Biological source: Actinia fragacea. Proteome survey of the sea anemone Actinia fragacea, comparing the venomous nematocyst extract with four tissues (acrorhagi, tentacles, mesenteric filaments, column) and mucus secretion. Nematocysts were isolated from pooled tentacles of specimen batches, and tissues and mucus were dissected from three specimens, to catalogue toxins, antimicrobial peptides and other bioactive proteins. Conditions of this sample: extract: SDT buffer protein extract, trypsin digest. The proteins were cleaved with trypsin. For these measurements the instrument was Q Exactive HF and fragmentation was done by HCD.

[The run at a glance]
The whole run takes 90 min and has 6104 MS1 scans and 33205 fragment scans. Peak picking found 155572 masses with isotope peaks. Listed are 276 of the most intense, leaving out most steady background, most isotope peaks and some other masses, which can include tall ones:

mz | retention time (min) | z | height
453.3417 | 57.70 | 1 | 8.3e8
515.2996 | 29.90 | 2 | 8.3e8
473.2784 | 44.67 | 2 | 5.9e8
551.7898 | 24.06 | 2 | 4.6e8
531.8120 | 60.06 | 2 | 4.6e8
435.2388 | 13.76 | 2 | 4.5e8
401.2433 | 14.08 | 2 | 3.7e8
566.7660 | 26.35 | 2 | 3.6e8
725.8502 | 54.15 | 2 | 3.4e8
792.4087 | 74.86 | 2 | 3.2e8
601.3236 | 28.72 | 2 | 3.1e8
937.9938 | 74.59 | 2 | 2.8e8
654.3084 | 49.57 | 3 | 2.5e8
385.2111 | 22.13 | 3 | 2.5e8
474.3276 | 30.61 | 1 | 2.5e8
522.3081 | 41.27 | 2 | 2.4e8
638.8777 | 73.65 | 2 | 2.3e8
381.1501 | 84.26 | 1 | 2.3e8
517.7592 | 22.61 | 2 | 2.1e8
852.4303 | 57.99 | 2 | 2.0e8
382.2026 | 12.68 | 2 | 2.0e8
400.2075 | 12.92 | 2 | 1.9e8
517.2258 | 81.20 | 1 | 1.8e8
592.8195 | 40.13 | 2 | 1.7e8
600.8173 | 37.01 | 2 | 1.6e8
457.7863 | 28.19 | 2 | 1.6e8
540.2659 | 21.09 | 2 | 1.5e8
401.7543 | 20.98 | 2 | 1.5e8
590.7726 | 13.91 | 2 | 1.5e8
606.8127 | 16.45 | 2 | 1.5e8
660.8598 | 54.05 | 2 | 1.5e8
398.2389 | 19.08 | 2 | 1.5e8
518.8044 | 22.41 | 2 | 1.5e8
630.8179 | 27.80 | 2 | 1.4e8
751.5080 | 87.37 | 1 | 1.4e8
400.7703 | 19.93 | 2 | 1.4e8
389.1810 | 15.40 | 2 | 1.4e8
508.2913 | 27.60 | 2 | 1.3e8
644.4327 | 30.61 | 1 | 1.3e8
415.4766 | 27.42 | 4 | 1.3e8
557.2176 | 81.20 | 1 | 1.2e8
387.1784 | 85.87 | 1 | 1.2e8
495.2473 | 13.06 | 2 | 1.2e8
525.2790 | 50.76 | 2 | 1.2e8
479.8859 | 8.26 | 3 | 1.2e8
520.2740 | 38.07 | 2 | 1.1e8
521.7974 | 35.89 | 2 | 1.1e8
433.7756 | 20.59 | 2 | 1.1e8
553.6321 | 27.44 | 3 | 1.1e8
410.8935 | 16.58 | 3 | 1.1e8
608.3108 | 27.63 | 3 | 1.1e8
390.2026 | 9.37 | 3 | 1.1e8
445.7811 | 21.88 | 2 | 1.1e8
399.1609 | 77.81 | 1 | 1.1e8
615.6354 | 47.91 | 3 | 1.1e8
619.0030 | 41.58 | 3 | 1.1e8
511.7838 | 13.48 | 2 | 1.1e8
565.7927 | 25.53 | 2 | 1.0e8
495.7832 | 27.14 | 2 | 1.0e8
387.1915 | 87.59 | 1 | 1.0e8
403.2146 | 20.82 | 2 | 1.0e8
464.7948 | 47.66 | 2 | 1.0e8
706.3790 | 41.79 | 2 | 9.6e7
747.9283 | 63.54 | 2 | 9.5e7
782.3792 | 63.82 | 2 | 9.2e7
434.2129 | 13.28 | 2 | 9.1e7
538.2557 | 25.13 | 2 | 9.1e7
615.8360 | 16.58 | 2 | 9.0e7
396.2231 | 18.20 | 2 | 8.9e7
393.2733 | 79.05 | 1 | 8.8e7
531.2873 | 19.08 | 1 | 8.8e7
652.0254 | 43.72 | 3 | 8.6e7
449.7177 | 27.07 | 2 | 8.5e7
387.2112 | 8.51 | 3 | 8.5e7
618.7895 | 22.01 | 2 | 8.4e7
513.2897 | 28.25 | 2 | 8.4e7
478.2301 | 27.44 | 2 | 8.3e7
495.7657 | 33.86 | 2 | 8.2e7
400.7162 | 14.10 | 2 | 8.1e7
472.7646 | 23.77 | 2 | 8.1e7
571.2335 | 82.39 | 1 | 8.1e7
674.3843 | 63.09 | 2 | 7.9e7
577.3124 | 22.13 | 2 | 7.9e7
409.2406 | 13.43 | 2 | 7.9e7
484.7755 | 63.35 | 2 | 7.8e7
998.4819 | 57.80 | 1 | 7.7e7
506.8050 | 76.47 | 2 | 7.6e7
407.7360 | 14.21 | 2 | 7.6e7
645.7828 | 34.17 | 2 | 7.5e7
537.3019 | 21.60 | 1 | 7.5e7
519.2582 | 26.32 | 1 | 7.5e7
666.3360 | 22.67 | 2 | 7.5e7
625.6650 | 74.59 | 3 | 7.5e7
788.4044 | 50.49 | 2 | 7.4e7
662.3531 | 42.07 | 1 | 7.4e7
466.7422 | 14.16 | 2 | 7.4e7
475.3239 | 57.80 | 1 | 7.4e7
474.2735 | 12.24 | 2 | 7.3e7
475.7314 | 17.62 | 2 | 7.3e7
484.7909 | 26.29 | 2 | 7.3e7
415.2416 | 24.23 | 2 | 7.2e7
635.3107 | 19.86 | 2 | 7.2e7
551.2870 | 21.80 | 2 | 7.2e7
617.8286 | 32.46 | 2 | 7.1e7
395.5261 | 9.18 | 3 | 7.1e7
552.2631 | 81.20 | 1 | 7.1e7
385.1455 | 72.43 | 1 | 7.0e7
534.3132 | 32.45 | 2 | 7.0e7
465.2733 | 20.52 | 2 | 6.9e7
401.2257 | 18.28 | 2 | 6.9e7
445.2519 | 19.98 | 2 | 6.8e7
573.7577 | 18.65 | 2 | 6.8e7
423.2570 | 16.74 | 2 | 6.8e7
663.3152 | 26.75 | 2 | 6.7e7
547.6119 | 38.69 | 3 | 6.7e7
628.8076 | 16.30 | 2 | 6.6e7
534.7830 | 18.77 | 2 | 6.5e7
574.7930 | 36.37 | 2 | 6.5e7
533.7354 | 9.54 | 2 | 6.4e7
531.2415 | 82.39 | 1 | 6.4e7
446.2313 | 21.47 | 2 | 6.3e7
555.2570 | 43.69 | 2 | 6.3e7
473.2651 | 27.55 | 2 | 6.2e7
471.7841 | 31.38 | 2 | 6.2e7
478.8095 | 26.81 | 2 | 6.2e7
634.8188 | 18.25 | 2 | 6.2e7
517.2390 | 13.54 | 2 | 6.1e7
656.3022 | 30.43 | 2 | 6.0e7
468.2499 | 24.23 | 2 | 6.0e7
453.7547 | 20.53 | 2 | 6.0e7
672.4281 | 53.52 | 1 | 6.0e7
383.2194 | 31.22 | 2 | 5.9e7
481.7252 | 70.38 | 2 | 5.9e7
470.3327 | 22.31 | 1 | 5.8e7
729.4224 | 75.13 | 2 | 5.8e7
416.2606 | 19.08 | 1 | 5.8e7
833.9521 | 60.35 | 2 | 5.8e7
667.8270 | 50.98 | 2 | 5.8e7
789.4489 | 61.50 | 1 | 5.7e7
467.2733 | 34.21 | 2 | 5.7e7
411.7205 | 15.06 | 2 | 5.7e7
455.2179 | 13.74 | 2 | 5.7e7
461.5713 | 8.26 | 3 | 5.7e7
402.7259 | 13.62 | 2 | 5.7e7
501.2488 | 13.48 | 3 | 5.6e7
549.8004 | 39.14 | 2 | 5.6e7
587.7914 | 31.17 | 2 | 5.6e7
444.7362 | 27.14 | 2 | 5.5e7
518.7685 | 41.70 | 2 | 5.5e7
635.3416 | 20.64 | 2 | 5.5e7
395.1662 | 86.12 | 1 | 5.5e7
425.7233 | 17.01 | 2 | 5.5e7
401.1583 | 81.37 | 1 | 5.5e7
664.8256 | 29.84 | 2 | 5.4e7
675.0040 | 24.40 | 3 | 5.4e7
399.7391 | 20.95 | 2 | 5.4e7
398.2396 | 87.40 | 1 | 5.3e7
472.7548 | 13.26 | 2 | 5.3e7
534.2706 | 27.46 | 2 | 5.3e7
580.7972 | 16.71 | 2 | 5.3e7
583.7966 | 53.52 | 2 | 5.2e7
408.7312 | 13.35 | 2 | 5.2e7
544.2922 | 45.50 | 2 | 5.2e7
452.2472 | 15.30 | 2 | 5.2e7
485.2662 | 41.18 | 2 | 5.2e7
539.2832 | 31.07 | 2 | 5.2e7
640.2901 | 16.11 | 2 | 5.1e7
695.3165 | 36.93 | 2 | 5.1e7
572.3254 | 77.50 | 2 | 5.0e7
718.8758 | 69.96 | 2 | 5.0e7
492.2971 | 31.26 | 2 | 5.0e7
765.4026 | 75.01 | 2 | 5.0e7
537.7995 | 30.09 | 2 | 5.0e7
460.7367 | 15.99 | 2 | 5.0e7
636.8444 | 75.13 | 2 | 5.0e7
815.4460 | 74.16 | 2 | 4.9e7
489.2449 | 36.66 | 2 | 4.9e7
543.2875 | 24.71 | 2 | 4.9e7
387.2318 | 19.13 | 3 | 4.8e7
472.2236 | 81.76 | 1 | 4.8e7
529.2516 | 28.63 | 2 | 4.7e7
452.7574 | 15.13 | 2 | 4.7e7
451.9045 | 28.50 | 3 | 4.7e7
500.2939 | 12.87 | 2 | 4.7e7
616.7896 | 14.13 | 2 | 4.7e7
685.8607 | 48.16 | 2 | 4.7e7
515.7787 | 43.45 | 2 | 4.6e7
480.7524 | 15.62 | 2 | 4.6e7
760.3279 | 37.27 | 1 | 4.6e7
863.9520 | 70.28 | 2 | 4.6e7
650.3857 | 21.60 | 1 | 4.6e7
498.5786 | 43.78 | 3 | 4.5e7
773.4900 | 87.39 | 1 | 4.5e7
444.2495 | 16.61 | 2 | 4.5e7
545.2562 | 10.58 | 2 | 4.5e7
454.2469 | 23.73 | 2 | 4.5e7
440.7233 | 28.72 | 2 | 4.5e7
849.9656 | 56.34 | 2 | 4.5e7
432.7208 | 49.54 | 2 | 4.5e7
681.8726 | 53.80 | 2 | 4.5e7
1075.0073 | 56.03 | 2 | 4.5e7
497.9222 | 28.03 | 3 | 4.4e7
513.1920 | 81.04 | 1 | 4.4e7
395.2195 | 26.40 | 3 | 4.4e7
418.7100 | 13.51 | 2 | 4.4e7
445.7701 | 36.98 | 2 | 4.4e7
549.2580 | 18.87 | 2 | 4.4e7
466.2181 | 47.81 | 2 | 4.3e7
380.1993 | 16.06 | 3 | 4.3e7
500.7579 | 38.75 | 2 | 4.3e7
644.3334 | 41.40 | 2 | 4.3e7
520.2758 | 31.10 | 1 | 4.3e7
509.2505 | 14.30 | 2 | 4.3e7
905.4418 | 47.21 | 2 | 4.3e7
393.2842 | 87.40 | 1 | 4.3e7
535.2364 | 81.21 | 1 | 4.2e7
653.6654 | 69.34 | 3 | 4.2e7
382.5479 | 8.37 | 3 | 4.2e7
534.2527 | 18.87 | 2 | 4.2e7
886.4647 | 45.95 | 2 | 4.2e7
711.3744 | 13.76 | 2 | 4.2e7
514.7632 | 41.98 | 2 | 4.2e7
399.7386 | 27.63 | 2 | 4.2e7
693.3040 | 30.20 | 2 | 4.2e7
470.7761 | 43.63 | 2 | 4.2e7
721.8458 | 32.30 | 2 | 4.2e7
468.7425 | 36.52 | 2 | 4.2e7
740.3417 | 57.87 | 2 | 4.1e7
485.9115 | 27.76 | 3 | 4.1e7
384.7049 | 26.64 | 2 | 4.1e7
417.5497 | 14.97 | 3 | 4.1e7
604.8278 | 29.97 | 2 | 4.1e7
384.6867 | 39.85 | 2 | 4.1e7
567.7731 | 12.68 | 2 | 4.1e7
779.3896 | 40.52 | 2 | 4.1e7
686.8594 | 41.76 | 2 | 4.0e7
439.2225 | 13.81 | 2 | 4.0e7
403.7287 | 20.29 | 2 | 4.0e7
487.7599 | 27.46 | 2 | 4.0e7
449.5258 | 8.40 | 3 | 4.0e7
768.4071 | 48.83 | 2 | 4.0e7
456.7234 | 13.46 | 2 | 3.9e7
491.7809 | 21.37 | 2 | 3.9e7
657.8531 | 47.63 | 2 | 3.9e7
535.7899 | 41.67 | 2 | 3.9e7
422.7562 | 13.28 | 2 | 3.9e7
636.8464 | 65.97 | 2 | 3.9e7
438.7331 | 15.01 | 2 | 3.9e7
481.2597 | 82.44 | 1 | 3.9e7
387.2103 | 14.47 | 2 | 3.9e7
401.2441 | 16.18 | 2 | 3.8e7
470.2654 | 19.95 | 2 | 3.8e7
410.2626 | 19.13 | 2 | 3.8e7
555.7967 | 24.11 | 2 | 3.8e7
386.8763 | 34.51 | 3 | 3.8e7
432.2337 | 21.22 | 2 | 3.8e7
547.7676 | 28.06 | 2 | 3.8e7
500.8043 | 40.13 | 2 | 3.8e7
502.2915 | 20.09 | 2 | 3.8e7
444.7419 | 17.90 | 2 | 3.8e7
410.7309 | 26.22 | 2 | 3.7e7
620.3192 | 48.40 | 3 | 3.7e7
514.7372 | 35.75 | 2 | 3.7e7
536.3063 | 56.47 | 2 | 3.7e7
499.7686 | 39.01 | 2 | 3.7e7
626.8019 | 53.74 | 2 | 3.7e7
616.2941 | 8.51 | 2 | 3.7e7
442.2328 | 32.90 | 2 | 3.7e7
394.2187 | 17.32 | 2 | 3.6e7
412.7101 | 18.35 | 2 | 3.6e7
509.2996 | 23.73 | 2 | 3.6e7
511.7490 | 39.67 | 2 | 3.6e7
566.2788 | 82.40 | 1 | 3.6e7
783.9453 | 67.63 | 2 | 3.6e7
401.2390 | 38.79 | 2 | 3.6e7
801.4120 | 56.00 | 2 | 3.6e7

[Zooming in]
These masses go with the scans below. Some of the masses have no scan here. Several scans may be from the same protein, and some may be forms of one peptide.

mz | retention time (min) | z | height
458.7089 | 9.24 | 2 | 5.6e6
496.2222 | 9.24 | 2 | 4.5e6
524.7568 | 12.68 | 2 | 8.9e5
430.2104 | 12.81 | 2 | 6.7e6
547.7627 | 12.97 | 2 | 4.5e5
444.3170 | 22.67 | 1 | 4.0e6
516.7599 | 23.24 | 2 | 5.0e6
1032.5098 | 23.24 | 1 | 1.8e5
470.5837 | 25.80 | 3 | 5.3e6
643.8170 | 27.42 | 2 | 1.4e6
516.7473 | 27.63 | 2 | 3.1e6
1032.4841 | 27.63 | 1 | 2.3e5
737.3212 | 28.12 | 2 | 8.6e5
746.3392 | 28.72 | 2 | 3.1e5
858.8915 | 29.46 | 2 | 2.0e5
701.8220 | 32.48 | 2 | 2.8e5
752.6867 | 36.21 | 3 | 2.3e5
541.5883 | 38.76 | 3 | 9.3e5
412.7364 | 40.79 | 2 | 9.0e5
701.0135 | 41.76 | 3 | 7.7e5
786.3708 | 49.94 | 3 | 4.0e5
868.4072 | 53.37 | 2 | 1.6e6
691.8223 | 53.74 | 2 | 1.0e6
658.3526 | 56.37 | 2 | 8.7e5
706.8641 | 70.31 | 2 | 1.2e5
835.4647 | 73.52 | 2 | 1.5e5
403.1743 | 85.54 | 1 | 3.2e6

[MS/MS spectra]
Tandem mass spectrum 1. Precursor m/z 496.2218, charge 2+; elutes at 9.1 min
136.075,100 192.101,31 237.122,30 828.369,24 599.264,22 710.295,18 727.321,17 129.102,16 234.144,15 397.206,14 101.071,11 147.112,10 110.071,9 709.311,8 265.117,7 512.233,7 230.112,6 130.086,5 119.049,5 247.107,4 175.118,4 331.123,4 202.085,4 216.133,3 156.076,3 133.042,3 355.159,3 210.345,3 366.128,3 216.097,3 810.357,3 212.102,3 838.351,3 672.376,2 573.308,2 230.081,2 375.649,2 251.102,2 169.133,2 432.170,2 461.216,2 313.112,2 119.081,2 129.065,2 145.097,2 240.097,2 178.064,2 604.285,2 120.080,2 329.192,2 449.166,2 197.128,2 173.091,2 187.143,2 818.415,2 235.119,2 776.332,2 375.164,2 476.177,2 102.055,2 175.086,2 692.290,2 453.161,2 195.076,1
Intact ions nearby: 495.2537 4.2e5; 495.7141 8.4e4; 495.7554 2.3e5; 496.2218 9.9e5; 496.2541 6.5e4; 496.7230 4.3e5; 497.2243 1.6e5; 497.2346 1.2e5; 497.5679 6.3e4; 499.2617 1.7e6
Match: YTQSDYSK, probability 99%
Source protein: Cytochrome c oxidase subunit NDUFA4-like (LOC116300047, A0A6P8I9G1, Actinia tenebrosa)
Assigned peaks: Q immonium 101.071, y1-H2O 129.102, y1-NH3 130.086, Y immonium 136.075, y1 147.112, int. TQ-H2O 212.102, int. QS 216.097, y2-H2O 216.133, int. TQ 230.112, y2 234.144, a2 237.122, b2-H2O 247.107, int. YS 251.102, b2 265.117, int. QSD-H2O 313.112, int. QSD 331.123, y6-H2O^2 355.159, int. SDY 366.128, b3-H2O 375.164, y3 397.206, int. TQSD 432.170, int. SDYS 453.161, y4 512.233, y5 599.264, y6-H2O 709.311, y6-NH3 710.295, y6 727.321, y7-H2O 810.357, y7 828.369

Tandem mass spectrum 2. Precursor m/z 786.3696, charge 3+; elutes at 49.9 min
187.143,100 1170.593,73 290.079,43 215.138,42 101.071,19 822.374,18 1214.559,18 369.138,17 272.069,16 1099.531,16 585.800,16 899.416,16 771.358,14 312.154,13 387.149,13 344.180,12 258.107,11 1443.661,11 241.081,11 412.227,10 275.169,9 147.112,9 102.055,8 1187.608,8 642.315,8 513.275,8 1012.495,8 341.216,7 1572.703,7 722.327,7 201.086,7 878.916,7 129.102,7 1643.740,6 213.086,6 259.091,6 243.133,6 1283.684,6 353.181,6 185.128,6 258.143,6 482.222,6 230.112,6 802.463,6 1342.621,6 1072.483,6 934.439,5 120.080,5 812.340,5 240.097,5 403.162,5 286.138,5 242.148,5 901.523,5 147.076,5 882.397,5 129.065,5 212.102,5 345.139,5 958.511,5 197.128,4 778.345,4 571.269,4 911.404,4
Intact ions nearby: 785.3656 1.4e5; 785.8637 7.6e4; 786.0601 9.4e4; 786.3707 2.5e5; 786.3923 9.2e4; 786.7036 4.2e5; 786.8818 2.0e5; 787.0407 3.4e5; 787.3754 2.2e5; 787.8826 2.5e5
Match: TLEEQLAETQDSLQEETHQK, probability 99%
Source protein: Myosin-10-like (LOC116307794, A0A6P8J216, Actinia tenebrosa)
Assigned peaks: Q immonium 101.071, E immonium 102.055, y1-H2O 129.102, y1 147.112, int. LA 185.128, a2 187.143, b2-H2O 197.128, int. AE 201.086, int. TQ-H2O 212.102, b2 215.138, int. TQ 230.112, int. EQ-H2O 240.097, int. EE-H2O 241.081, int. QL 242.148, int. LE 243.133, int. EQ 258.107, y2-NH3 258.143, int. EE 259.091, y2 275.169, b3 344.180, int. TQD 345.139, int. EEQ-H2O 369.138, int. EEQ 387.149, y3 412.227, y4 513.275, y5 642.315, y6 771.358, y13-NH3^2 778.345, y14^2 822.374, y15^2 878.916, y7-NH3 882.397, y7 899.416, y16-NH3^2 934.439, y8 1012.495, y9 1099.531, y10 1214.559, y11 1342.621, y12 1443.661, y13 1572.703, y14 1643.740

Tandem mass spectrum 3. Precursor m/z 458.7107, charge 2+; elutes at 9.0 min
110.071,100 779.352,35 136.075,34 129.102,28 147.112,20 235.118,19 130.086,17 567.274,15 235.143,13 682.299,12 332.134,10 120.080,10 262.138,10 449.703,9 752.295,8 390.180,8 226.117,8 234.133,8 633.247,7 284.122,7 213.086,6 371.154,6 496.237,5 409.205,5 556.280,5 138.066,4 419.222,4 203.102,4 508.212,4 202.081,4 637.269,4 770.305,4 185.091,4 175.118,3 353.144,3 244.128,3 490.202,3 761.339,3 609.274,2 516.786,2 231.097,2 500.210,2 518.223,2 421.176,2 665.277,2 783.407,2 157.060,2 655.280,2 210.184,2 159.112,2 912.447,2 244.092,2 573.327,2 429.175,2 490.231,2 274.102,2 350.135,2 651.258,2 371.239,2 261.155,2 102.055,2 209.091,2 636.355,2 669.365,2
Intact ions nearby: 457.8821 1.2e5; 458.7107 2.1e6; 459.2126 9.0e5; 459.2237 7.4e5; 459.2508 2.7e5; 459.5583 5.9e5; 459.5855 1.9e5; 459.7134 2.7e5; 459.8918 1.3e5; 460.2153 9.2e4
Match: HPDASFDK, probability 99%
Source protein: Cytochrome c oxidase subunit NDUFA4-like (LOC116300047, A0A6P8I9G1, Actinia tenebrosa)
Assigned peaks: H immonium 110.071, F immonium 120.080, y1-H2O 129.102, y1-NH3 130.086, y1 147.112, int. PD-CO 185.091, int. PD 213.086, b2 235.118, y2-H2O 244.128, y2 262.138, int. DAS 274.102, int. PDA 284.122, b3-H2O 332.134, int. SFD 350.135, int. PDAS 371.154, y7^2 390.180, y3 409.205, b4 421.176, precursor-H2O^2 449.703, b5-H2O 490.202, y4 496.237, b5 508.212, int. PDASF 518.223, y5 567.274, int. PDASFD 633.247, b6-H2O 637.269, b6 655.280, y6-NH3 665.277, y6 682.299, b7-H2O 752.295, y7-H2O 761.339, b7 770.305, y7 779.352

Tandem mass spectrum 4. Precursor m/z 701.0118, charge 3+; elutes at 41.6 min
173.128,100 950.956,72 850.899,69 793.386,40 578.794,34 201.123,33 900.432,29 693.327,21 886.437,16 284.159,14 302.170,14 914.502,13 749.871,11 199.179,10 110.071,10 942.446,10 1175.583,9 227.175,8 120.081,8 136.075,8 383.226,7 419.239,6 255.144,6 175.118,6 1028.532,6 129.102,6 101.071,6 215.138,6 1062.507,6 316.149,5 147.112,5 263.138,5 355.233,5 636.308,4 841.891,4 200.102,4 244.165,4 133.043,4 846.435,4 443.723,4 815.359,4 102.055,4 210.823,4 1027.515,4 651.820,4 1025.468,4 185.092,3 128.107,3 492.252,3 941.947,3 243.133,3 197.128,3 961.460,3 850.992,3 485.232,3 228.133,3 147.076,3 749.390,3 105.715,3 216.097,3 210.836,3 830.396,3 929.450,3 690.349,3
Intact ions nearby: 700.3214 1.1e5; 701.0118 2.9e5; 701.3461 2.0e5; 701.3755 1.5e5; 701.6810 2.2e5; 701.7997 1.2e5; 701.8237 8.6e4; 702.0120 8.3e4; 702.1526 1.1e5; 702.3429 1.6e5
Match: SITVDSINDNRPPGSEFPR, probability 99%
Source protein: EGF and laminin G domain-containing protein-like (LOC116295432, A0A6P8HRT5, Actinia tenebrosa)
Assigned peaks: E immonium 102.055, F immonium 120.081, a2 173.128, y1 175.118, int. IT-H2O 197.128, b2 201.123, int. IT 215.138, int. IN 228.133, y2-NH3 255.144, b3-H2O 284.159, b3 302.170, int. TVD 316.149, b4-H2O 383.226, y3 419.239, y8^2 443.723, y10^2 578.794, y11^2 636.308, y12^2 693.327, y13^2 749.871, y14^2 793.386, b16^2 841.891, y15^2 850.899, y8 886.437, y16^2 900.432, y17-H2O^2 941.947, y17-NH3^2 942.446, y17^2 950.956

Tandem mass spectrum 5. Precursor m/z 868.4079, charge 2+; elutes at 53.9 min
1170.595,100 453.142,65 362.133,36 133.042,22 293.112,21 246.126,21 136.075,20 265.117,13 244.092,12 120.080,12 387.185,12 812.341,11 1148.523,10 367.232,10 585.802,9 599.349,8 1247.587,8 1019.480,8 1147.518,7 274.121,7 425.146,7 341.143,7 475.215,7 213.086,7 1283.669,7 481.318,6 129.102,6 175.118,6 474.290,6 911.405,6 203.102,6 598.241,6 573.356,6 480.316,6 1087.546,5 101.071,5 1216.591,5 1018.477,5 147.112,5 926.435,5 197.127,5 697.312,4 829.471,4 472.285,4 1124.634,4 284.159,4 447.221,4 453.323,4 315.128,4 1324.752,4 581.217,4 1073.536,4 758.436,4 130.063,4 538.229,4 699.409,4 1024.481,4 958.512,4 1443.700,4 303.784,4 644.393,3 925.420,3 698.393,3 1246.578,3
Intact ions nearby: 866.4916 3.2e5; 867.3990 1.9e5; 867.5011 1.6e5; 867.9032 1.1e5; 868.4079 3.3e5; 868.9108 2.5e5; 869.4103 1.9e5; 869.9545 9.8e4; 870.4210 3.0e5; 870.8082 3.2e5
Match: YEC(+57.02)IPDEANAVDVLK, probability 99%
Source protein: Cuticle collagen 1-like (LOC116299669, A0A6P8IDG1, Actinia tenebrosa)
Assigned peaks: y1-H2O 129.102, C(cam) immonium 133.042, Y immonium 136.075, y1 147.112, int. PD 213.086, int. C(+57.02)I-CO 246.126, a2 265.117, int. C(+57.02)I 274.121, b2 293.112, int. EAN 315.128, a3 425.146, b3 453.142, y4 474.290, y5 573.356, y11^2 585.802, int. PDEANA 598.241, y6 644.393, y7 758.436, y8 829.471, y9 958.512, y10 1073.536, y11 1170.595, y12 1283.669, y13 1443.700

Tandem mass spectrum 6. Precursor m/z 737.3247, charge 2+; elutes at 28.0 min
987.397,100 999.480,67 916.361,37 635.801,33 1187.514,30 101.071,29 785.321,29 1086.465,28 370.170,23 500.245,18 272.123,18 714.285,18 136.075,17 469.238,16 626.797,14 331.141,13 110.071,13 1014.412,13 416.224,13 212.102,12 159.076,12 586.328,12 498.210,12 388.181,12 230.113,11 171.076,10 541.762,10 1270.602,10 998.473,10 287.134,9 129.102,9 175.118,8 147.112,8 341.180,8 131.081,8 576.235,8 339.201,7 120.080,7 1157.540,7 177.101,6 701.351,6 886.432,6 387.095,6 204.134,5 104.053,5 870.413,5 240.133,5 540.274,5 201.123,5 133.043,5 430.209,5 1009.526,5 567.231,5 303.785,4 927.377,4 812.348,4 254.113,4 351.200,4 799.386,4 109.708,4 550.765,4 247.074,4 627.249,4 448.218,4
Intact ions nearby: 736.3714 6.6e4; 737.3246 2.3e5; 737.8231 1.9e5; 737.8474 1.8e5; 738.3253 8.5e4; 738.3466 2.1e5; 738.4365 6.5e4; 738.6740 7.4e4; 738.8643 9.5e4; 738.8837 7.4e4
Match: SAQTVAMASEYC(+57.02)R, probability 99%
Source protein: EGF and laminin G domain-containing protein-like (LOC116295432, A0A6P8HRT5, Actinia tenebrosa)
Assigned peaks: Q immonium 101.071, M immonium 104.053, a2 131.081, C(cam) immonium 133.043, Y immonium 136.075, b2 159.076, y1 175.118, int. TV 201.123, int. QT-H2O 212.102, int. QT 230.113, b3 287.134, b4-H2O 370.170, b4 388.181, b5-H2O 469.238, y3 498.210, b6-H2O 540.274, y4 627.249, y5 714.285, y6 785.321, y7 916.361, y8 987.397, y9 1086.465, y10 1187.514

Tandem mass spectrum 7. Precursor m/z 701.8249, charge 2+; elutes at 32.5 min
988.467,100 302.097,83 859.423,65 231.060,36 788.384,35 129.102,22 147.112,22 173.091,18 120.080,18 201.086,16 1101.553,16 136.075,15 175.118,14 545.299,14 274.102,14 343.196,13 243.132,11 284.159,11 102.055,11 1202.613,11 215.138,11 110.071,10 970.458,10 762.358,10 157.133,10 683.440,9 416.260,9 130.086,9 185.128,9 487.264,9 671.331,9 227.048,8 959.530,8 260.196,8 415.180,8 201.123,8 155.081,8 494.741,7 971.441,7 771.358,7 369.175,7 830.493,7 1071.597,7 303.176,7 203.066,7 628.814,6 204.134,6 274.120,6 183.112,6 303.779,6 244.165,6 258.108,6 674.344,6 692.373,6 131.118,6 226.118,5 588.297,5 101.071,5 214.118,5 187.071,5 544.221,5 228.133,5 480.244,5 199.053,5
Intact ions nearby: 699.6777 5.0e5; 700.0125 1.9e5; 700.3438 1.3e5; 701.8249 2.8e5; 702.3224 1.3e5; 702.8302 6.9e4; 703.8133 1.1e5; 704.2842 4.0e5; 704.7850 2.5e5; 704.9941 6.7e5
Match: DDALEANEELQR, probability 99%
Source protein: Myosin-10-like (LOC116307794, A0A6P8J216, Actinia tenebrosa)
Assigned peaks: Q immonium 101.071, E immonium 102.055, int. AL-CO 157.133, int. EA-CO 173.091, y1 175.118, int. AL 185.128, int. DA 187.071, int. EA 201.086, a2 203.066, int. LE-CO 215.138, b2 231.060, int. LE 243.132, a3 274.102, b3 302.097, y2 303.176, b4 415.180, y3 416.260, y8^2 494.741, b5 544.221, y4 545.299, y5 674.344, y6-NH3 771.358, y6 788.384, y7 859.423, y8-H2O 970.458, y8-NH3 971.441, y8 988.467, y9 1101.553

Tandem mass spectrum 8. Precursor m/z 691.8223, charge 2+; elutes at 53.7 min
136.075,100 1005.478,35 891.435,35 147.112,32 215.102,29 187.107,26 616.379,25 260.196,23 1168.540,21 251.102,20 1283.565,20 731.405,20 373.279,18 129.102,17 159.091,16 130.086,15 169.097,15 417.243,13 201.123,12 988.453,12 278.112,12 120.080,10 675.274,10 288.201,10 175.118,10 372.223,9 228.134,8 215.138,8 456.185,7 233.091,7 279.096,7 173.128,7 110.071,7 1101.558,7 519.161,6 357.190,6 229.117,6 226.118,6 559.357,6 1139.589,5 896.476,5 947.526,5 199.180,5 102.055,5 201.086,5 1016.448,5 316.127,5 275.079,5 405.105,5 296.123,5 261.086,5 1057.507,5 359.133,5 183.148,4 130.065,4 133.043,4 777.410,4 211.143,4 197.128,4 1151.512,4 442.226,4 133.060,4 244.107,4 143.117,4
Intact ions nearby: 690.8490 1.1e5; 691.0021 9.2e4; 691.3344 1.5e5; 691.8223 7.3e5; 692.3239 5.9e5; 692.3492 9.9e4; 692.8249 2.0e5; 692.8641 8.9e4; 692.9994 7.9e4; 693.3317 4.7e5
Match: VDYNC(+57.02)DGWLLK, probability 99%
Source protein: Myosin-10-like (LOC116307794, A0A6P8J216, Actinia tenebrosa)
Assigned peaks: y1-H2O 129.102, y1-NH3 130.086, C(cam) immonium 133.043, Y immonium 136.075, y1 147.112, W immonium 159.091, a2 187.107, b2 215.102, int. GW 244.107, int. DY-CO 251.102, y2 260.196, int. NC(+57.02) 275.079, int. YN 278.112, int. DY 279.096, int. GWL 357.190, int. DGW 359.133, y3 373.279, int. C(+57.02)DGW 519.161, y4 559.357, y5 616.379, y6 731.405, y7 891.435, y8-NH3 988.453, y8 1005.478, y9-NH3 1151.512, y9 1168.540, y10 1283.565

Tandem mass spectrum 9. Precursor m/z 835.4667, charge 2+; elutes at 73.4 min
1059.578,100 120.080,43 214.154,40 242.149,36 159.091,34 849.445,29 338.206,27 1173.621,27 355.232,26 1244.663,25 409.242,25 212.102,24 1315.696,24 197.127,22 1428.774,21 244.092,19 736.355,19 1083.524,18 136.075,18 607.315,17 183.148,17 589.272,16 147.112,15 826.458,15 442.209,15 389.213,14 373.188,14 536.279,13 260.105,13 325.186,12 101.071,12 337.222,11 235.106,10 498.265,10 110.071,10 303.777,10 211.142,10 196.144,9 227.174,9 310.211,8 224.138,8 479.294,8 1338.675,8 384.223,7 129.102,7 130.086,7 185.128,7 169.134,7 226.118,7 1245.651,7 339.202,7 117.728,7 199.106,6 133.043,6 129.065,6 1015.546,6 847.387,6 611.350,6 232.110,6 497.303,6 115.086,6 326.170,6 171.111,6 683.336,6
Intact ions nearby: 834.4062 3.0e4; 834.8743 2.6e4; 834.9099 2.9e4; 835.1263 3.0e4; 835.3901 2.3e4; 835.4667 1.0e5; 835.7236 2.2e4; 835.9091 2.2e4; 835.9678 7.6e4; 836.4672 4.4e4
Match: QLLAANPILEAFGNAK, probability 99%
Source protein: Myosin-10-like (LOC116307794, A0A6P8J216, Actinia tenebrosa)
Assigned peaks: a1 101.071, F immonium 120.080, y1-H2O 129.102, y1-NH3 130.086, y1 147.112, int. PI-CO 183.148, int. LA 185.128, int. PI 211.142, int. NP 212.102, a2 214.154, b2-H2O 224.138, int. LL 227.174, b2 242.149, int. NPI 325.186, b3-H2O 337.222, b3-NH3 338.206, b3 355.232, y4 389.213, b4-NH3 409.242, b5-H2O 479.294, b5 497.303, y5 536.279, y6 607.315, b6 611.350, y7 736.355, precursor-H2O^2 826.458, y8 849.445, y10 1059.578, y11 1173.621, y12 1244.663, y13 1315.696, y14 1428.774

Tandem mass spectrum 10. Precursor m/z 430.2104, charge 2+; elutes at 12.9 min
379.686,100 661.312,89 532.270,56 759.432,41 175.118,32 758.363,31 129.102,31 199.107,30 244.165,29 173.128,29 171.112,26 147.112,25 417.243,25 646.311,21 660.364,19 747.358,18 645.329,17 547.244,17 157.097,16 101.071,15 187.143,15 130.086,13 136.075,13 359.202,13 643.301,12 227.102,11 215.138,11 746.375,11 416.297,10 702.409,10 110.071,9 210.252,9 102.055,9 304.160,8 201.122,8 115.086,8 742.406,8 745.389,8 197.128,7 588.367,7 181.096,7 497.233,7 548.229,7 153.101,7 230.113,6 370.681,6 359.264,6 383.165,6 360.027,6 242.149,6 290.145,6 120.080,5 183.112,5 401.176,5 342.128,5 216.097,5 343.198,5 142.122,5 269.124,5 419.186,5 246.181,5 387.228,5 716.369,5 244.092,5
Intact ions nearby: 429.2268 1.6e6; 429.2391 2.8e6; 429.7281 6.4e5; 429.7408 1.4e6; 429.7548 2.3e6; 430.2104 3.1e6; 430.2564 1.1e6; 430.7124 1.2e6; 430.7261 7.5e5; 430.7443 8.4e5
Match: TPLEEDR, probability 98%
Source protein: Trichohyalin-like isoform X1 (LOC116302387, A0A6P8IMB6, Actinia tenebrosa)
Assigned peaks: E immonium 102.055, a2 171.112, y1 175.118, b2-H2O 181.096, b2 199.107, y2 290.145, y6-H2O^2 370.681, y6^2 379.686, y3-H2O 401.176, y3 419.186, y4 548.229, y5-H2O 643.301, y5 661.312, y6 758.363
Likely also present: VGNTQIVK (2+, m/z 429.75): y1 147.112, b2 157.097, y2 246.181, y3 359.264, y5 588.367, y6 702.409, y7 759.432

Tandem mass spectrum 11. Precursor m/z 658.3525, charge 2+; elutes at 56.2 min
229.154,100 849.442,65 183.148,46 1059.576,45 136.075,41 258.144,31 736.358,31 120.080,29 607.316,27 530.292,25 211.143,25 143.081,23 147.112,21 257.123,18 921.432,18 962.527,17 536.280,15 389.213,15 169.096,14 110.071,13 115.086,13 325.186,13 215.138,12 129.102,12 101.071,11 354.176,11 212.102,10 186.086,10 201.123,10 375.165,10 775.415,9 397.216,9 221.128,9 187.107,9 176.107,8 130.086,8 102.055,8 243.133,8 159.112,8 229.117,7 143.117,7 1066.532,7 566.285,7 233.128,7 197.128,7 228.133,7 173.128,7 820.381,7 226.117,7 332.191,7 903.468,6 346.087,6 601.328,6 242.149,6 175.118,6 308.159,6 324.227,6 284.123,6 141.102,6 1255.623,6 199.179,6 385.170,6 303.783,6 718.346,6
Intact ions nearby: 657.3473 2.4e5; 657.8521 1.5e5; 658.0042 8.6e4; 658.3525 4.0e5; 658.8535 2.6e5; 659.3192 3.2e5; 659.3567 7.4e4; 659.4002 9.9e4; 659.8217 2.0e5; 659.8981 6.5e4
Compared with scan 9, this peptide measures about 354.23 Da lighter. Recurring here: that scan's y1, y4, y5, y6, y7, y8 and y10. Shifted by that mass: scan 9's b6 to 257.123 (b3 here).
Match: AANPILEAFGNAK, probability 99%
Source protein: Myosin-10-like (LOC116307794, A0A6P8J216, Actinia tenebrosa)
Assigned peaks: E immonium 102.055, a2 115.086, F immonium 120.080, y1-H2O 129.102, y1-NH3 130.086, b2 143.081, y1 147.112, y2-NH3 201.123, b3 257.123, int. PIL 324.227, int. NPI 325.186, y3 332.191, b4 354.176, y4 389.213, y10^2 530.292, y5 536.280, y6 607.316, y7-H2O 718.346, y7 736.358, y8 849.442, y9 962.527, y10 1059.576

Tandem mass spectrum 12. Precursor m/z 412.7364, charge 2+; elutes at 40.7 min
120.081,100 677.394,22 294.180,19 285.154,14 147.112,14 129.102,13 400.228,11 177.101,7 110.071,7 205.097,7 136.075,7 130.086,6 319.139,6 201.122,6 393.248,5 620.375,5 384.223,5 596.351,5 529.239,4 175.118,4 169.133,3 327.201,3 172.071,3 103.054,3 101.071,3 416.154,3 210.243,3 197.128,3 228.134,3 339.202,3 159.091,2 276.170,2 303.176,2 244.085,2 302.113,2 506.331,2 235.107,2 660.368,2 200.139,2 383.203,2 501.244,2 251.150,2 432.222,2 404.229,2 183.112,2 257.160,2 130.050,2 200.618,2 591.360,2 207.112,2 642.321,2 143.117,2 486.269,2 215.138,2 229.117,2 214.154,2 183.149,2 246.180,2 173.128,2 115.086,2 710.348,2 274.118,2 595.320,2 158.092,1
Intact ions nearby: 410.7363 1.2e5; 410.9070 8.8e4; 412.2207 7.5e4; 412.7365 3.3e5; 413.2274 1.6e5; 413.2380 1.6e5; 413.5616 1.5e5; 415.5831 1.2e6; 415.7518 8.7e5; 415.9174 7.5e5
Match: FGNLVFK, probability 99%
Source protein: Myosin-10-like (LOC116307794, A0A6P8J216, Actinia tenebrosa)
Assigned peaks: F immonium 120.081, y1-H2O 129.102, y1-NH3 130.086, y1 147.112, int. GN 172.071, a2 177.101, int. NL-CO 200.139, b2 205.097, int. NL 228.134, y2-H2O 276.170, int. GNL 285.154, y2 294.180, b3-NH3 302.113, b3 319.139, int. NLV 327.201, y6^2 339.202, int. GNLV 384.223, y3 393.248, a4 404.229, b4 432.222, y4 506.331, y5 620.375, y6-NH3 660.368, y6 677.394

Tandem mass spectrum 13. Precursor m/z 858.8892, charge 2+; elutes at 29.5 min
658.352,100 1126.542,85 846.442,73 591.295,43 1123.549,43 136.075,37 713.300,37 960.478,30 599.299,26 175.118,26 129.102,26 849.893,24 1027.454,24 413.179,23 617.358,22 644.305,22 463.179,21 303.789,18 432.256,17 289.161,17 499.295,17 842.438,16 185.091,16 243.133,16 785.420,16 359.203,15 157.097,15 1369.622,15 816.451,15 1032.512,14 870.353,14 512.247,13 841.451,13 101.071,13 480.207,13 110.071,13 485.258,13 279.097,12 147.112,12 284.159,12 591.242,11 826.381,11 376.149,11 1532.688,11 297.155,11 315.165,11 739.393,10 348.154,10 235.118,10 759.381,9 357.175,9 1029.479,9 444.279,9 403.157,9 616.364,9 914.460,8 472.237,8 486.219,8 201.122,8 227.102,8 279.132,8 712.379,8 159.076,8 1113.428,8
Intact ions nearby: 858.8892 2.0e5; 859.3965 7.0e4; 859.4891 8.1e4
Match: SPYDQPDEGLQQPSR, probability 99%
Source protein: Trichohyalin-like isoform X1 (LOC116302387, A0A6P8IMB6, Actinia tenebrosa)
Assigned peaks: Q immonium 101.071, Y immonium 136.075, a2 157.097, y1 175.118, b2 185.091, b3 348.154, y3 359.203, int. PYD 376.149, b4 463.179, b5 591.242, y7 785.420, precursor-H2O^2 849.893, y8 914.460, y9 1029.479, y10 1126.542, y12 1369.622, y13 1532.688

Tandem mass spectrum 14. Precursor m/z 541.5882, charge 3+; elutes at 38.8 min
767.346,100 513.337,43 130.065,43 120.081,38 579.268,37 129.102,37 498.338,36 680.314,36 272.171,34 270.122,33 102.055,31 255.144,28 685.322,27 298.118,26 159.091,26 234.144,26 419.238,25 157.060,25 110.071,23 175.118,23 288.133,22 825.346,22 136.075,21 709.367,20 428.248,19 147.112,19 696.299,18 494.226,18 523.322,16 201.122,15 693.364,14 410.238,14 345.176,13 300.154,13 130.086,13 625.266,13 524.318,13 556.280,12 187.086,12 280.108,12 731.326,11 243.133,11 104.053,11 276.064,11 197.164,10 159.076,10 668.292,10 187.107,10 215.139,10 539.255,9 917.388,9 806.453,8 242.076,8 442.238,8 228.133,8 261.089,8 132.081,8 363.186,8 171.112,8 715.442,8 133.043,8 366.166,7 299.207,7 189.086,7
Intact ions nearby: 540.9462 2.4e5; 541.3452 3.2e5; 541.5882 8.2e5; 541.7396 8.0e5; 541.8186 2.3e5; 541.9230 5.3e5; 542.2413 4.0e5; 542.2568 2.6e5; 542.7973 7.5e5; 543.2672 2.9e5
Match: KNAQNELEAMMESK, probability 99%
Source protein: Myosin-10-like (LOC116307794, A0A6P8J216, Actinia tenebrosa)
Assigned peaks: E immonium 102.055, M immonium 104.053, y1-H2O 129.102, y1-NH3 130.086, y1 147.112, y2 234.144, y3-H2O 345.176, y3 363.186, b4 442.238, y4 494.226, b5-NH3 539.255, b5 556.280, y5 625.266, b6-NH3 668.292, b6 685.322, y6 696.299, y7 825.346

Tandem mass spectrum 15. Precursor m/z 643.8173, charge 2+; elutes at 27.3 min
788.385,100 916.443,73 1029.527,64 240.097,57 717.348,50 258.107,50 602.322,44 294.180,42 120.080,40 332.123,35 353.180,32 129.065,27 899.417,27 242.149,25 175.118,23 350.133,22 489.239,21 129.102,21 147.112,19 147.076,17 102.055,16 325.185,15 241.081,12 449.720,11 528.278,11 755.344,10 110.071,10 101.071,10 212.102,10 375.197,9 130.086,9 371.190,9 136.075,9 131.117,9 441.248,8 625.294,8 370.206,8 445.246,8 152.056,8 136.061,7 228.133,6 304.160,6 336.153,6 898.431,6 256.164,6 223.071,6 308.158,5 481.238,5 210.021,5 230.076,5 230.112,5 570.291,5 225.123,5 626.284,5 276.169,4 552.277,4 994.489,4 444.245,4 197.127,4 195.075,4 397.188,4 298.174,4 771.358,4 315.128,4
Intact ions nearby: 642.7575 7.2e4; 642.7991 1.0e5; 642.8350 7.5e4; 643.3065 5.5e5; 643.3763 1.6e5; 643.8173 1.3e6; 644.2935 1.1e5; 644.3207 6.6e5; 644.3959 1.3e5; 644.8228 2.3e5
Match: EQLQADLNAER, probability 99%
Source protein: Myosin-10-like (LOC116307794, A0A6P8J216, Actinia tenebrosa)
Assigned peaks: Q immonium 101.071, a1 102.055, y1 175.118, int. LN 228.133, a2 230.112, b2-H2O 240.097, b2-NH3 241.081, int. QL 242.149, b2 258.107, y2 304.160, int. QAD 315.128, b3-H2O 353.180, int. QLQ 370.206, b3 371.190, y3 375.197, y8-H2O^2 449.720, b4-H2O 481.238, y4 489.239, b5-H2O 552.277, b5 570.291, y5 602.322, y6 717.348, y7-NH3 771.358, y7 788.385, y8-H2O 898.431, y8-NH3 899.417, y8 916.443, y9 1029.527

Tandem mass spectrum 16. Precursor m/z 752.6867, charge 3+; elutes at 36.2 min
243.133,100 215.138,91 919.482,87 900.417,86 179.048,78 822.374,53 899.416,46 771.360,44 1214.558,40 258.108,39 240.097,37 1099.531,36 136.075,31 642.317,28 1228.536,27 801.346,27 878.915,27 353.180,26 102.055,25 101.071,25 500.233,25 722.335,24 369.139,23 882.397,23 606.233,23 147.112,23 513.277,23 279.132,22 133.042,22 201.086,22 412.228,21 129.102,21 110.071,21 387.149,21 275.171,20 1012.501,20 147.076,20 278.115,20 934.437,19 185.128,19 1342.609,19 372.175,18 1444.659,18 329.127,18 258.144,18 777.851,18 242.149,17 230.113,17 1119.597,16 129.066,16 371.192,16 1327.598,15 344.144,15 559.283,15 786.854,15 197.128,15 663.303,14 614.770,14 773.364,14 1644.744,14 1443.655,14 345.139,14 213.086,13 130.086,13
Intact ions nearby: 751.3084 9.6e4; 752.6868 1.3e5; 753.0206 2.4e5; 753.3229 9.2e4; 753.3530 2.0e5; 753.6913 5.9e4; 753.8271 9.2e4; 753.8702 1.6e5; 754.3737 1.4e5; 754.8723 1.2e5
Against scan 2, the neutral mass is about 101.05 Da lighter. Shared peaks include that scan's y7, y8, y9, y10, y11, y12, y14^2 and y15^2. Shifted by that mass: that scan's b3 to 243.133 (b2 here).
Match: LEEQLAETQDSLQEETHQK, probability 99%
Source protein: Myosin-10-like (LOC116307794, A0A6P8J216, Actinia tenebrosa)
Assigned peaks: Q immonium 101.071, E immonium 102.055, H immonium 110.071, y1-H2O 129.102, y1-NH3 130.086, y1 147.112, int. LA 185.128, int. AE 201.086, a2 215.138, int. TQ 230.113, int. EQ-H2O 240.097, int. QL 242.149, b2 243.133, int. EQ 258.108, y2-NH3 258.144, y2 275.171, int. TQD 345.139, int. EQL-H2O 353.180, int. EEQ-H2O 369.139, int. EQL 371.192, b3 372.175, int. EEQ 387.149, y3 412.228, b4 500.233, y4 513.277, y5 642.317, y11-NH3^2 663.303, y12^2 722.335, y6 771.360, y13-H2O^2 777.851, y13^2 786.854, y14^2 822.374, y15^2 878.915, y7-NH3 882.397, y7 899.416, y16-NH3^2 934.437, y8 1012.501, y9 1099.531, y10 1214.558, y11 1342.609, y12 1443.655, y12 M+1 1444.659

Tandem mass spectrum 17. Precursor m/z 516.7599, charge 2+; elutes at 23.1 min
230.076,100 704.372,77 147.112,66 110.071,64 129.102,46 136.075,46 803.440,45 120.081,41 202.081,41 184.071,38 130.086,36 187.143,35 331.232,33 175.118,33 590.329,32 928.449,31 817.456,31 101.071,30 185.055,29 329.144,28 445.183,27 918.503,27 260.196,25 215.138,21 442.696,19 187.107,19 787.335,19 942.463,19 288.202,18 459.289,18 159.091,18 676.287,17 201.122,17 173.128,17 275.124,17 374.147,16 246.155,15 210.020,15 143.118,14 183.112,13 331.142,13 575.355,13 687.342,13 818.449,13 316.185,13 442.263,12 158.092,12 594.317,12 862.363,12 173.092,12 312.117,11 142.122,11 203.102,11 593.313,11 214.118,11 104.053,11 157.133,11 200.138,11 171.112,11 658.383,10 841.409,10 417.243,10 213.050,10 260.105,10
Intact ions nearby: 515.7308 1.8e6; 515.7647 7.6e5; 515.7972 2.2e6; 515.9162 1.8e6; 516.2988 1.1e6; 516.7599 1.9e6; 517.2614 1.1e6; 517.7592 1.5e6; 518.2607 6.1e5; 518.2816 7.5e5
Match: NDVNMQALK, probability 99%
Source protein: Myosin-10-like (LOC116307794, A0A6P8J216, Actinia tenebrosa)
Assigned peaks: Q immonium 101.071, M immonium 104.053, y1-H2O 129.102, y1-NH3 130.086, y1 147.112, a2 202.081, b2-NH3 213.050, b2 230.076, y2 260.196, b3-NH3 312.117, b3 329.144, int. MQA 331.142, y3 331.232, int. NMQ 374.147, y4-NH3 442.263, int. NMQA 445.183, y4 459.289, y5 590.329, y6-NH3 687.342, y6 704.372, y7 803.440

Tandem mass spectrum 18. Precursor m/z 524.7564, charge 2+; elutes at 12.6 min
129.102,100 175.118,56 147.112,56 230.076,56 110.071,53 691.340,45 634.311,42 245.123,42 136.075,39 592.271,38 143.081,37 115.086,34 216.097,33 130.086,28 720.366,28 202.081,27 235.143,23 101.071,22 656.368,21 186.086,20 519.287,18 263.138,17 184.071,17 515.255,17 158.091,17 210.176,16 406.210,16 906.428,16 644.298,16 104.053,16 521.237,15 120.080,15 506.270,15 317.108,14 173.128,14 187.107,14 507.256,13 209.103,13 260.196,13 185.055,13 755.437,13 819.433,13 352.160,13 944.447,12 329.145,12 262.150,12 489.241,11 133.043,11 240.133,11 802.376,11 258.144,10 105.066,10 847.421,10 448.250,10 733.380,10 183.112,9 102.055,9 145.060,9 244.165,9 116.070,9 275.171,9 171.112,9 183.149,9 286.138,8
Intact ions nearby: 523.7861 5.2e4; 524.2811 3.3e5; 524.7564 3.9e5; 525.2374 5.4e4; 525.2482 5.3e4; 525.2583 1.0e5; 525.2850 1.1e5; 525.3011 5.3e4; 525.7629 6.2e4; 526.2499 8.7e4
Against scan 17, this peptide measures about 15.99 Da heavier. Shared peaks include scan 17's b2, b3, y1 and y2. Shifted by that mass: that scan's y6 to 720.366, y7 to 819.433.
Match: NDVNM(+15.99)QALK, probability 98%
Source protein: Myosin-10-like (LOC116307794, A0A6P8J216, Actinia tenebrosa)
Assigned peaks: Q immonium 101.071, M immonium 104.053, y1-H2O 129.102, y1-NH3 130.086, y1 147.112, a2 202.081, b2 230.076, y2 260.196, b3 329.145, y6-CH4SO 656.368, y6 720.366, y7-CH4SO 755.437, y7 819.433

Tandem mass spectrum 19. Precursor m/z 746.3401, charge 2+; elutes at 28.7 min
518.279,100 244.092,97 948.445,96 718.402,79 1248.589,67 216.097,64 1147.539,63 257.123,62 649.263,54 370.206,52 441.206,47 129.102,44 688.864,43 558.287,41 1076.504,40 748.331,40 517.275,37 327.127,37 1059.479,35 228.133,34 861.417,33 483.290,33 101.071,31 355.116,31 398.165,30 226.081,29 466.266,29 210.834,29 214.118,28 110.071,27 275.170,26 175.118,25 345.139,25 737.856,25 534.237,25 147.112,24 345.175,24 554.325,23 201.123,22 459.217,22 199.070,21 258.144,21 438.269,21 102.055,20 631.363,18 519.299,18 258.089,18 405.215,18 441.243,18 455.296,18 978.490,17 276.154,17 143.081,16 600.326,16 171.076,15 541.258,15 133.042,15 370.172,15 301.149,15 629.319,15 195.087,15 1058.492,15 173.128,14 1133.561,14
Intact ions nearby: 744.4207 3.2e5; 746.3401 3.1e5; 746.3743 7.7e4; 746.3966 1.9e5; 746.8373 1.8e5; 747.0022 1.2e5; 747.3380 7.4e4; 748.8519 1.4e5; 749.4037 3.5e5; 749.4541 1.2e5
Match: NETAQSLVDEEEK, probability 99%
Source protein: Myosin-10-like (LOC116307794, A0A6P8J216, Actinia tenebrosa)
Assigned peaks: Q immonium 101.071, E immonium 102.055, y1-H2O 129.102, y1 147.112, a2 216.097, b2-H2O 226.081, b2 244.092, y2-H2O 258.144, y2 276.154, int. TAQ 301.149, b3-H2O 327.127, b3 345.139, b4-H2O 398.165, y4 534.237, y5 649.263, y6 748.331, y7 861.417, y8 948.445, y9-H2O 1058.492, y9-NH3 1059.479, y9 1076.504, y10 1147.539, y11 1248.589

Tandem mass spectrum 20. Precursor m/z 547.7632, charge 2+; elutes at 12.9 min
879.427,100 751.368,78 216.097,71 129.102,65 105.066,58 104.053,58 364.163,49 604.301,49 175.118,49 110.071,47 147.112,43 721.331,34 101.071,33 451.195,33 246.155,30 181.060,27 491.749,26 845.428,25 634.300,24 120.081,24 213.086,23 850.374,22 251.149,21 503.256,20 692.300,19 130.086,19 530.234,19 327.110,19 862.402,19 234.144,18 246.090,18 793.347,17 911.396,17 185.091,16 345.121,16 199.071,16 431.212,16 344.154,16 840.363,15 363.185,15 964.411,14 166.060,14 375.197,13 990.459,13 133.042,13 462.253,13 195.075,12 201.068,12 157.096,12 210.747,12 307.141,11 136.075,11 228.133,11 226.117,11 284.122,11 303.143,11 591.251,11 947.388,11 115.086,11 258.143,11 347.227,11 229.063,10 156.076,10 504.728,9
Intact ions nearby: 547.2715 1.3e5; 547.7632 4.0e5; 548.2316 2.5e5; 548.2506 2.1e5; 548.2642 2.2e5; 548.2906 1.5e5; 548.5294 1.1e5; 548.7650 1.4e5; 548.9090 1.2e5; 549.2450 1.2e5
Match: SQQFTQEAR, probability 99%
Source protein: Trichohyalin-like isoform X1 (LOC116302387, A0A6P8IMB6, Actinia tenebrosa)
Assigned peaks: Q immonium 101.071, F immonium 120.081, y1 175.118, b2-NH3 199.071, b2 216.097, y2 246.155, b3 344.154, y3 375.197, y7-H2O^2 431.212, y4 503.256, y5 604.301, y6 751.368, y7-NH3 862.402, y7 879.427, y8-NH3 990.459

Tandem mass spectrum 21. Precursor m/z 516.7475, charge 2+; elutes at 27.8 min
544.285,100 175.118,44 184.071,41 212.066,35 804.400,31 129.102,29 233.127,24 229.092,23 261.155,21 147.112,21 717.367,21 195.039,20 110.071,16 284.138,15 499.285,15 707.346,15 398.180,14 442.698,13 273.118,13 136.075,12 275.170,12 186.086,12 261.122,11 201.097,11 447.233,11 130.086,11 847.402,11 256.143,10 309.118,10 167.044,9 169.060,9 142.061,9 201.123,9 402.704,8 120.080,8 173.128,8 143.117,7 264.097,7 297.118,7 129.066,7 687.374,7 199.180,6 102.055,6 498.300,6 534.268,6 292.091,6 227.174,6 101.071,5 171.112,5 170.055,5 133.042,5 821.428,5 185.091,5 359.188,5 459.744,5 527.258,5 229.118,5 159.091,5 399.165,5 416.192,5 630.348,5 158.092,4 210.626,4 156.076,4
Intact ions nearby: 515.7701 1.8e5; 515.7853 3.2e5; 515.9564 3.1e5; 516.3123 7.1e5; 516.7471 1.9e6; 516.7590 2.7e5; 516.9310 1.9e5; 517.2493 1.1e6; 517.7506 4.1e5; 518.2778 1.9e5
Match: NNPYPWNK, probability 99%
Source protein: Cytochrome c oxidase subunit NDUFA4-like (LOC116300047, A0A6P8I9G1, Actinia tenebrosa)
Assigned peaks: y1-H2O 129.102, y1-NH3 130.086, Y immonium 136.075, y1 147.112, W immonium 159.091, a2 201.097, b2-NH3 212.066, b2 229.092, y2 261.155, b3-NH3 309.118, int. PWN 398.180, y6^2 402.704, y3 447.233, y4-NH3 527.258, y4 544.285, y5 707.346, y6 804.400

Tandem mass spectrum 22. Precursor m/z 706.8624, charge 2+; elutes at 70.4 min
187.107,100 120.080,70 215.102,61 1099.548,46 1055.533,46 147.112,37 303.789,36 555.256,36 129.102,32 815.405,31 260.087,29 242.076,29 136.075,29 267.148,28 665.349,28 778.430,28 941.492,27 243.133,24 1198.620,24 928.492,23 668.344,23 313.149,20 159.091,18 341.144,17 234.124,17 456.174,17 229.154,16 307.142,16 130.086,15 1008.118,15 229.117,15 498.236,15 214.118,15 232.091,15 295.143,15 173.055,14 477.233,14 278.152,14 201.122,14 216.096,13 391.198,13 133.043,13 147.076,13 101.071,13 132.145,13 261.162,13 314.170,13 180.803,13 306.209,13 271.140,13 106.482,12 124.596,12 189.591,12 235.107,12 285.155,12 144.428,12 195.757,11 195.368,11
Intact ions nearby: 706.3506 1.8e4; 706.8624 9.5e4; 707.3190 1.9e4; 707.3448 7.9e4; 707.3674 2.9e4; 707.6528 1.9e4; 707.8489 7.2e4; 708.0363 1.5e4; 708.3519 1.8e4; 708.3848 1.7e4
Match: DVVGNLFIGGYMK, probability 99%
Source protein: EGF and laminin G domain-containing protein-like (LOC116295432, A0A6P8HRT5, Actinia tenebrosa)
Assigned peaks: F immonium 120.080, y1-H2O 129.102, y1-NH3 130.086, Y immonium 136.075, y1 147.112, a2 187.107, b2 215.102, int. VGN 271.140, y2 278.152, int. GNL 285.155, b3 314.170, int. IGGY 391.198, y4 498.236, y5 555.256, y6 668.344, y7 815.405, y8 928.492, y10 1099.548, y11 1198.620

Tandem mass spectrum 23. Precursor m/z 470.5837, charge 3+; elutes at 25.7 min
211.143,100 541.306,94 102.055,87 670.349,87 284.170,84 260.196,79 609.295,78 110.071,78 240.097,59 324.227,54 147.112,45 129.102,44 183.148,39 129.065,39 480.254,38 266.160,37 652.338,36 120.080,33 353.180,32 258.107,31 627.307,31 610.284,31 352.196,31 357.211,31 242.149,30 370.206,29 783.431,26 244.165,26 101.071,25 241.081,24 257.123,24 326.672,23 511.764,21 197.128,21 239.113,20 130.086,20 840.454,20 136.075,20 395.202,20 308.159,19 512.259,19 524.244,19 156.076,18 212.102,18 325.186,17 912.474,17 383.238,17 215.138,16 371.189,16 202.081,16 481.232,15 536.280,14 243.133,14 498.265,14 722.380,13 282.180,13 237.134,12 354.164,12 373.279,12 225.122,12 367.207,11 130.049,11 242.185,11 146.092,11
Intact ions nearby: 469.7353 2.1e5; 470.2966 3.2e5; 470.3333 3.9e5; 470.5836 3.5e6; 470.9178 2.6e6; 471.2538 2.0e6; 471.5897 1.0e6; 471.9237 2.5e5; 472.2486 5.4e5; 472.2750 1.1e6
Match: QQIQELEASVHK, probability 99%
Source protein: Myosin-10-like (LOC116307794, A0A6P8J216, Actinia tenebrosa)
Assigned peaks: a1 101.071, E immonium 102.055, H immonium 110.071, y1-H2O 129.102, y1-NH3 130.086, y1 147.112, int. EL-CO 215.138, int. EL-H2O 225.122, int. VH 237.134, b2-H2O 239.113, b2-NH3 240.097, int. QI 242.149, int. EL 243.133, b2 257.123, int. QE 258.107, y2-H2O 266.160, y2 284.170, y6-H2O^2 326.672, b3-H2O 352.196, b3-NH3 353.180, b3 370.206, int. IQE 371.189, y3 383.238, int. ASVH 395.202, b4-H2O 480.254, b4 498.265, y9-H2O^2 511.764, y9-NH3^2 512.259, y5 541.306, b5-H2O 609.295, b5-NH3 610.284, b5 627.307, y6-H2O 652.338, y6 670.349, b6-H2O 722.380, y7 783.431, y8 912.474

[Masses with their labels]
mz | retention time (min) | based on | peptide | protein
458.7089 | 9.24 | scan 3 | HPDASFDK | Cytochrome c oxidase subunit NDUFA4-like (A0A6P8I9G1)
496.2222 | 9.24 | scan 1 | YTQSDYSK | Cytochrome c oxidase subunit NDUFA4-like (A0A6P8I9G1)
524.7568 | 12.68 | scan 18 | NDVNM(+15.99)QALK | Myosin-10-like (A0A6P8J216)
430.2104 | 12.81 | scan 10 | TPLEEDR | Trichohyalin-like isoform X1 (A0A6P8IMB6)
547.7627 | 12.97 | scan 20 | SQQFTQEAR | Trichohyalin-like isoform X1 (A0A6P8IMB6)
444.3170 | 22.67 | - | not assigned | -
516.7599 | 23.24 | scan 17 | NDVNMQALK | Myosin-10-like (A0A6P8J216)
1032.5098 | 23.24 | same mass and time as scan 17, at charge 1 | NDVNMQALK | Myosin-10-like (A0A6P8J216)
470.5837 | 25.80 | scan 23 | QQIQELEASVHK | Myosin-10-like (A0A6P8J216)
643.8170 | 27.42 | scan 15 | EQLQADLNAER | Myosin-10-like (A0A6P8J216)
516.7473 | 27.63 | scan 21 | NNPYPWNK | Cytochrome c oxidase subunit NDUFA4-like (A0A6P8I9G1)
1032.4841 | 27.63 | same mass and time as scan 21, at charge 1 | NNPYPWNK | Cytochrome c oxidase subunit NDUFA4-like (A0A6P8I9G1)
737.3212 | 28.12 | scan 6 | SAQTVAMASEYC(+57.02)R | EGF and laminin G domain-containing protein-like (A0A6P8HRT5)
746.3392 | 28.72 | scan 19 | NETAQSLVDEEEK | Myosin-10-like (A0A6P8J216)
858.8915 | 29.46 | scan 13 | SPYDQPDEGLQQPSR | Trichohyalin-like isoform X1 (A0A6P8IMB6)
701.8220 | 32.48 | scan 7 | DDALEANEELQR | Myosin-10-like (A0A6P8J216)
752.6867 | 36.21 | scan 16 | LEEQLAETQDSLQEETHQK | Myosin-10-like (A0A6P8J216)
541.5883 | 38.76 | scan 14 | KNAQNELEAMMESK | Myosin-10-like (A0A6P8J216)
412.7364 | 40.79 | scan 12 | FGNLVFK | Myosin-10-like (A0A6P8J216)
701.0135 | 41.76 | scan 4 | SITVDSINDNRPPGSEFPR | EGF and laminin G domain-containing protein-like (A0A6P8HRT5)
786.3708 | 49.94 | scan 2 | TLEEQLAETQDSLQEETHQK | Myosin-10-like (A0A6P8J216)
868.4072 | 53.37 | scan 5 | YEC(+57.02)IPDEANAVDVLK | Cuticle collagen 1-like (A0A6P8IDG1)
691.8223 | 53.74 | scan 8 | VDYNC(+57.02)DGWLLK | Myosin-10-like (A0A6P8J216)
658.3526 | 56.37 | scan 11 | AANPILEAFGNAK | Myosin-10-like (A0A6P8J216)
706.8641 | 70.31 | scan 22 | DVVGNLFIGGYMK | EGF and laminin G domain-containing protein-like (A0A6P8HRT5)
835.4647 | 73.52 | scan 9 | QLLAANPILEAFGNAK | Myosin-10-like (A0A6P8J216)
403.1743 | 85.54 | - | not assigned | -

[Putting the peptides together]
- Scans 1, 3 and 21: 3 peptides of Cytochrome c oxidase subunit NDUFA4-like (LOC116300047, A0A6P8I9G1, Actinia tenebrosa). These scans cover residues 37-44, 46-53 and 63-70 of its 81 residues.
- Scans 2, 7, 8, 9, 11, 12, 14, 15, 16, 17, 18, 19 and 23: 12 peptides of Myosin-10-like (LOC116307794, A0A6P8J216, Actinia tenebrosa). These scans cover residues 214-229, 353-359, 577-587, 997-1009, 1064-1075, 1300-1319, 1495-1508, 1553-1561, 1755-1765 and 1896-1907 of its 1961 residues.
- Scans 4, 6 and 22: 3 peptides of EGF and laminin G domain-containing protein-like (LOC116295432, A0A6P8HRT5, Actinia tenebrosa). These scans cover residues 316-334, 511-523 and 767-779 of its 1158 residues.
- Scans 10, 13 and 20: 3 peptides of Trichohyalin-like isoform X1 (LOC116302387, A0A6P8IMB6, Actinia tenebrosa). These scans cover residues 1461-1467, 2264-2278 and 2489-2497 of its 2645 residues.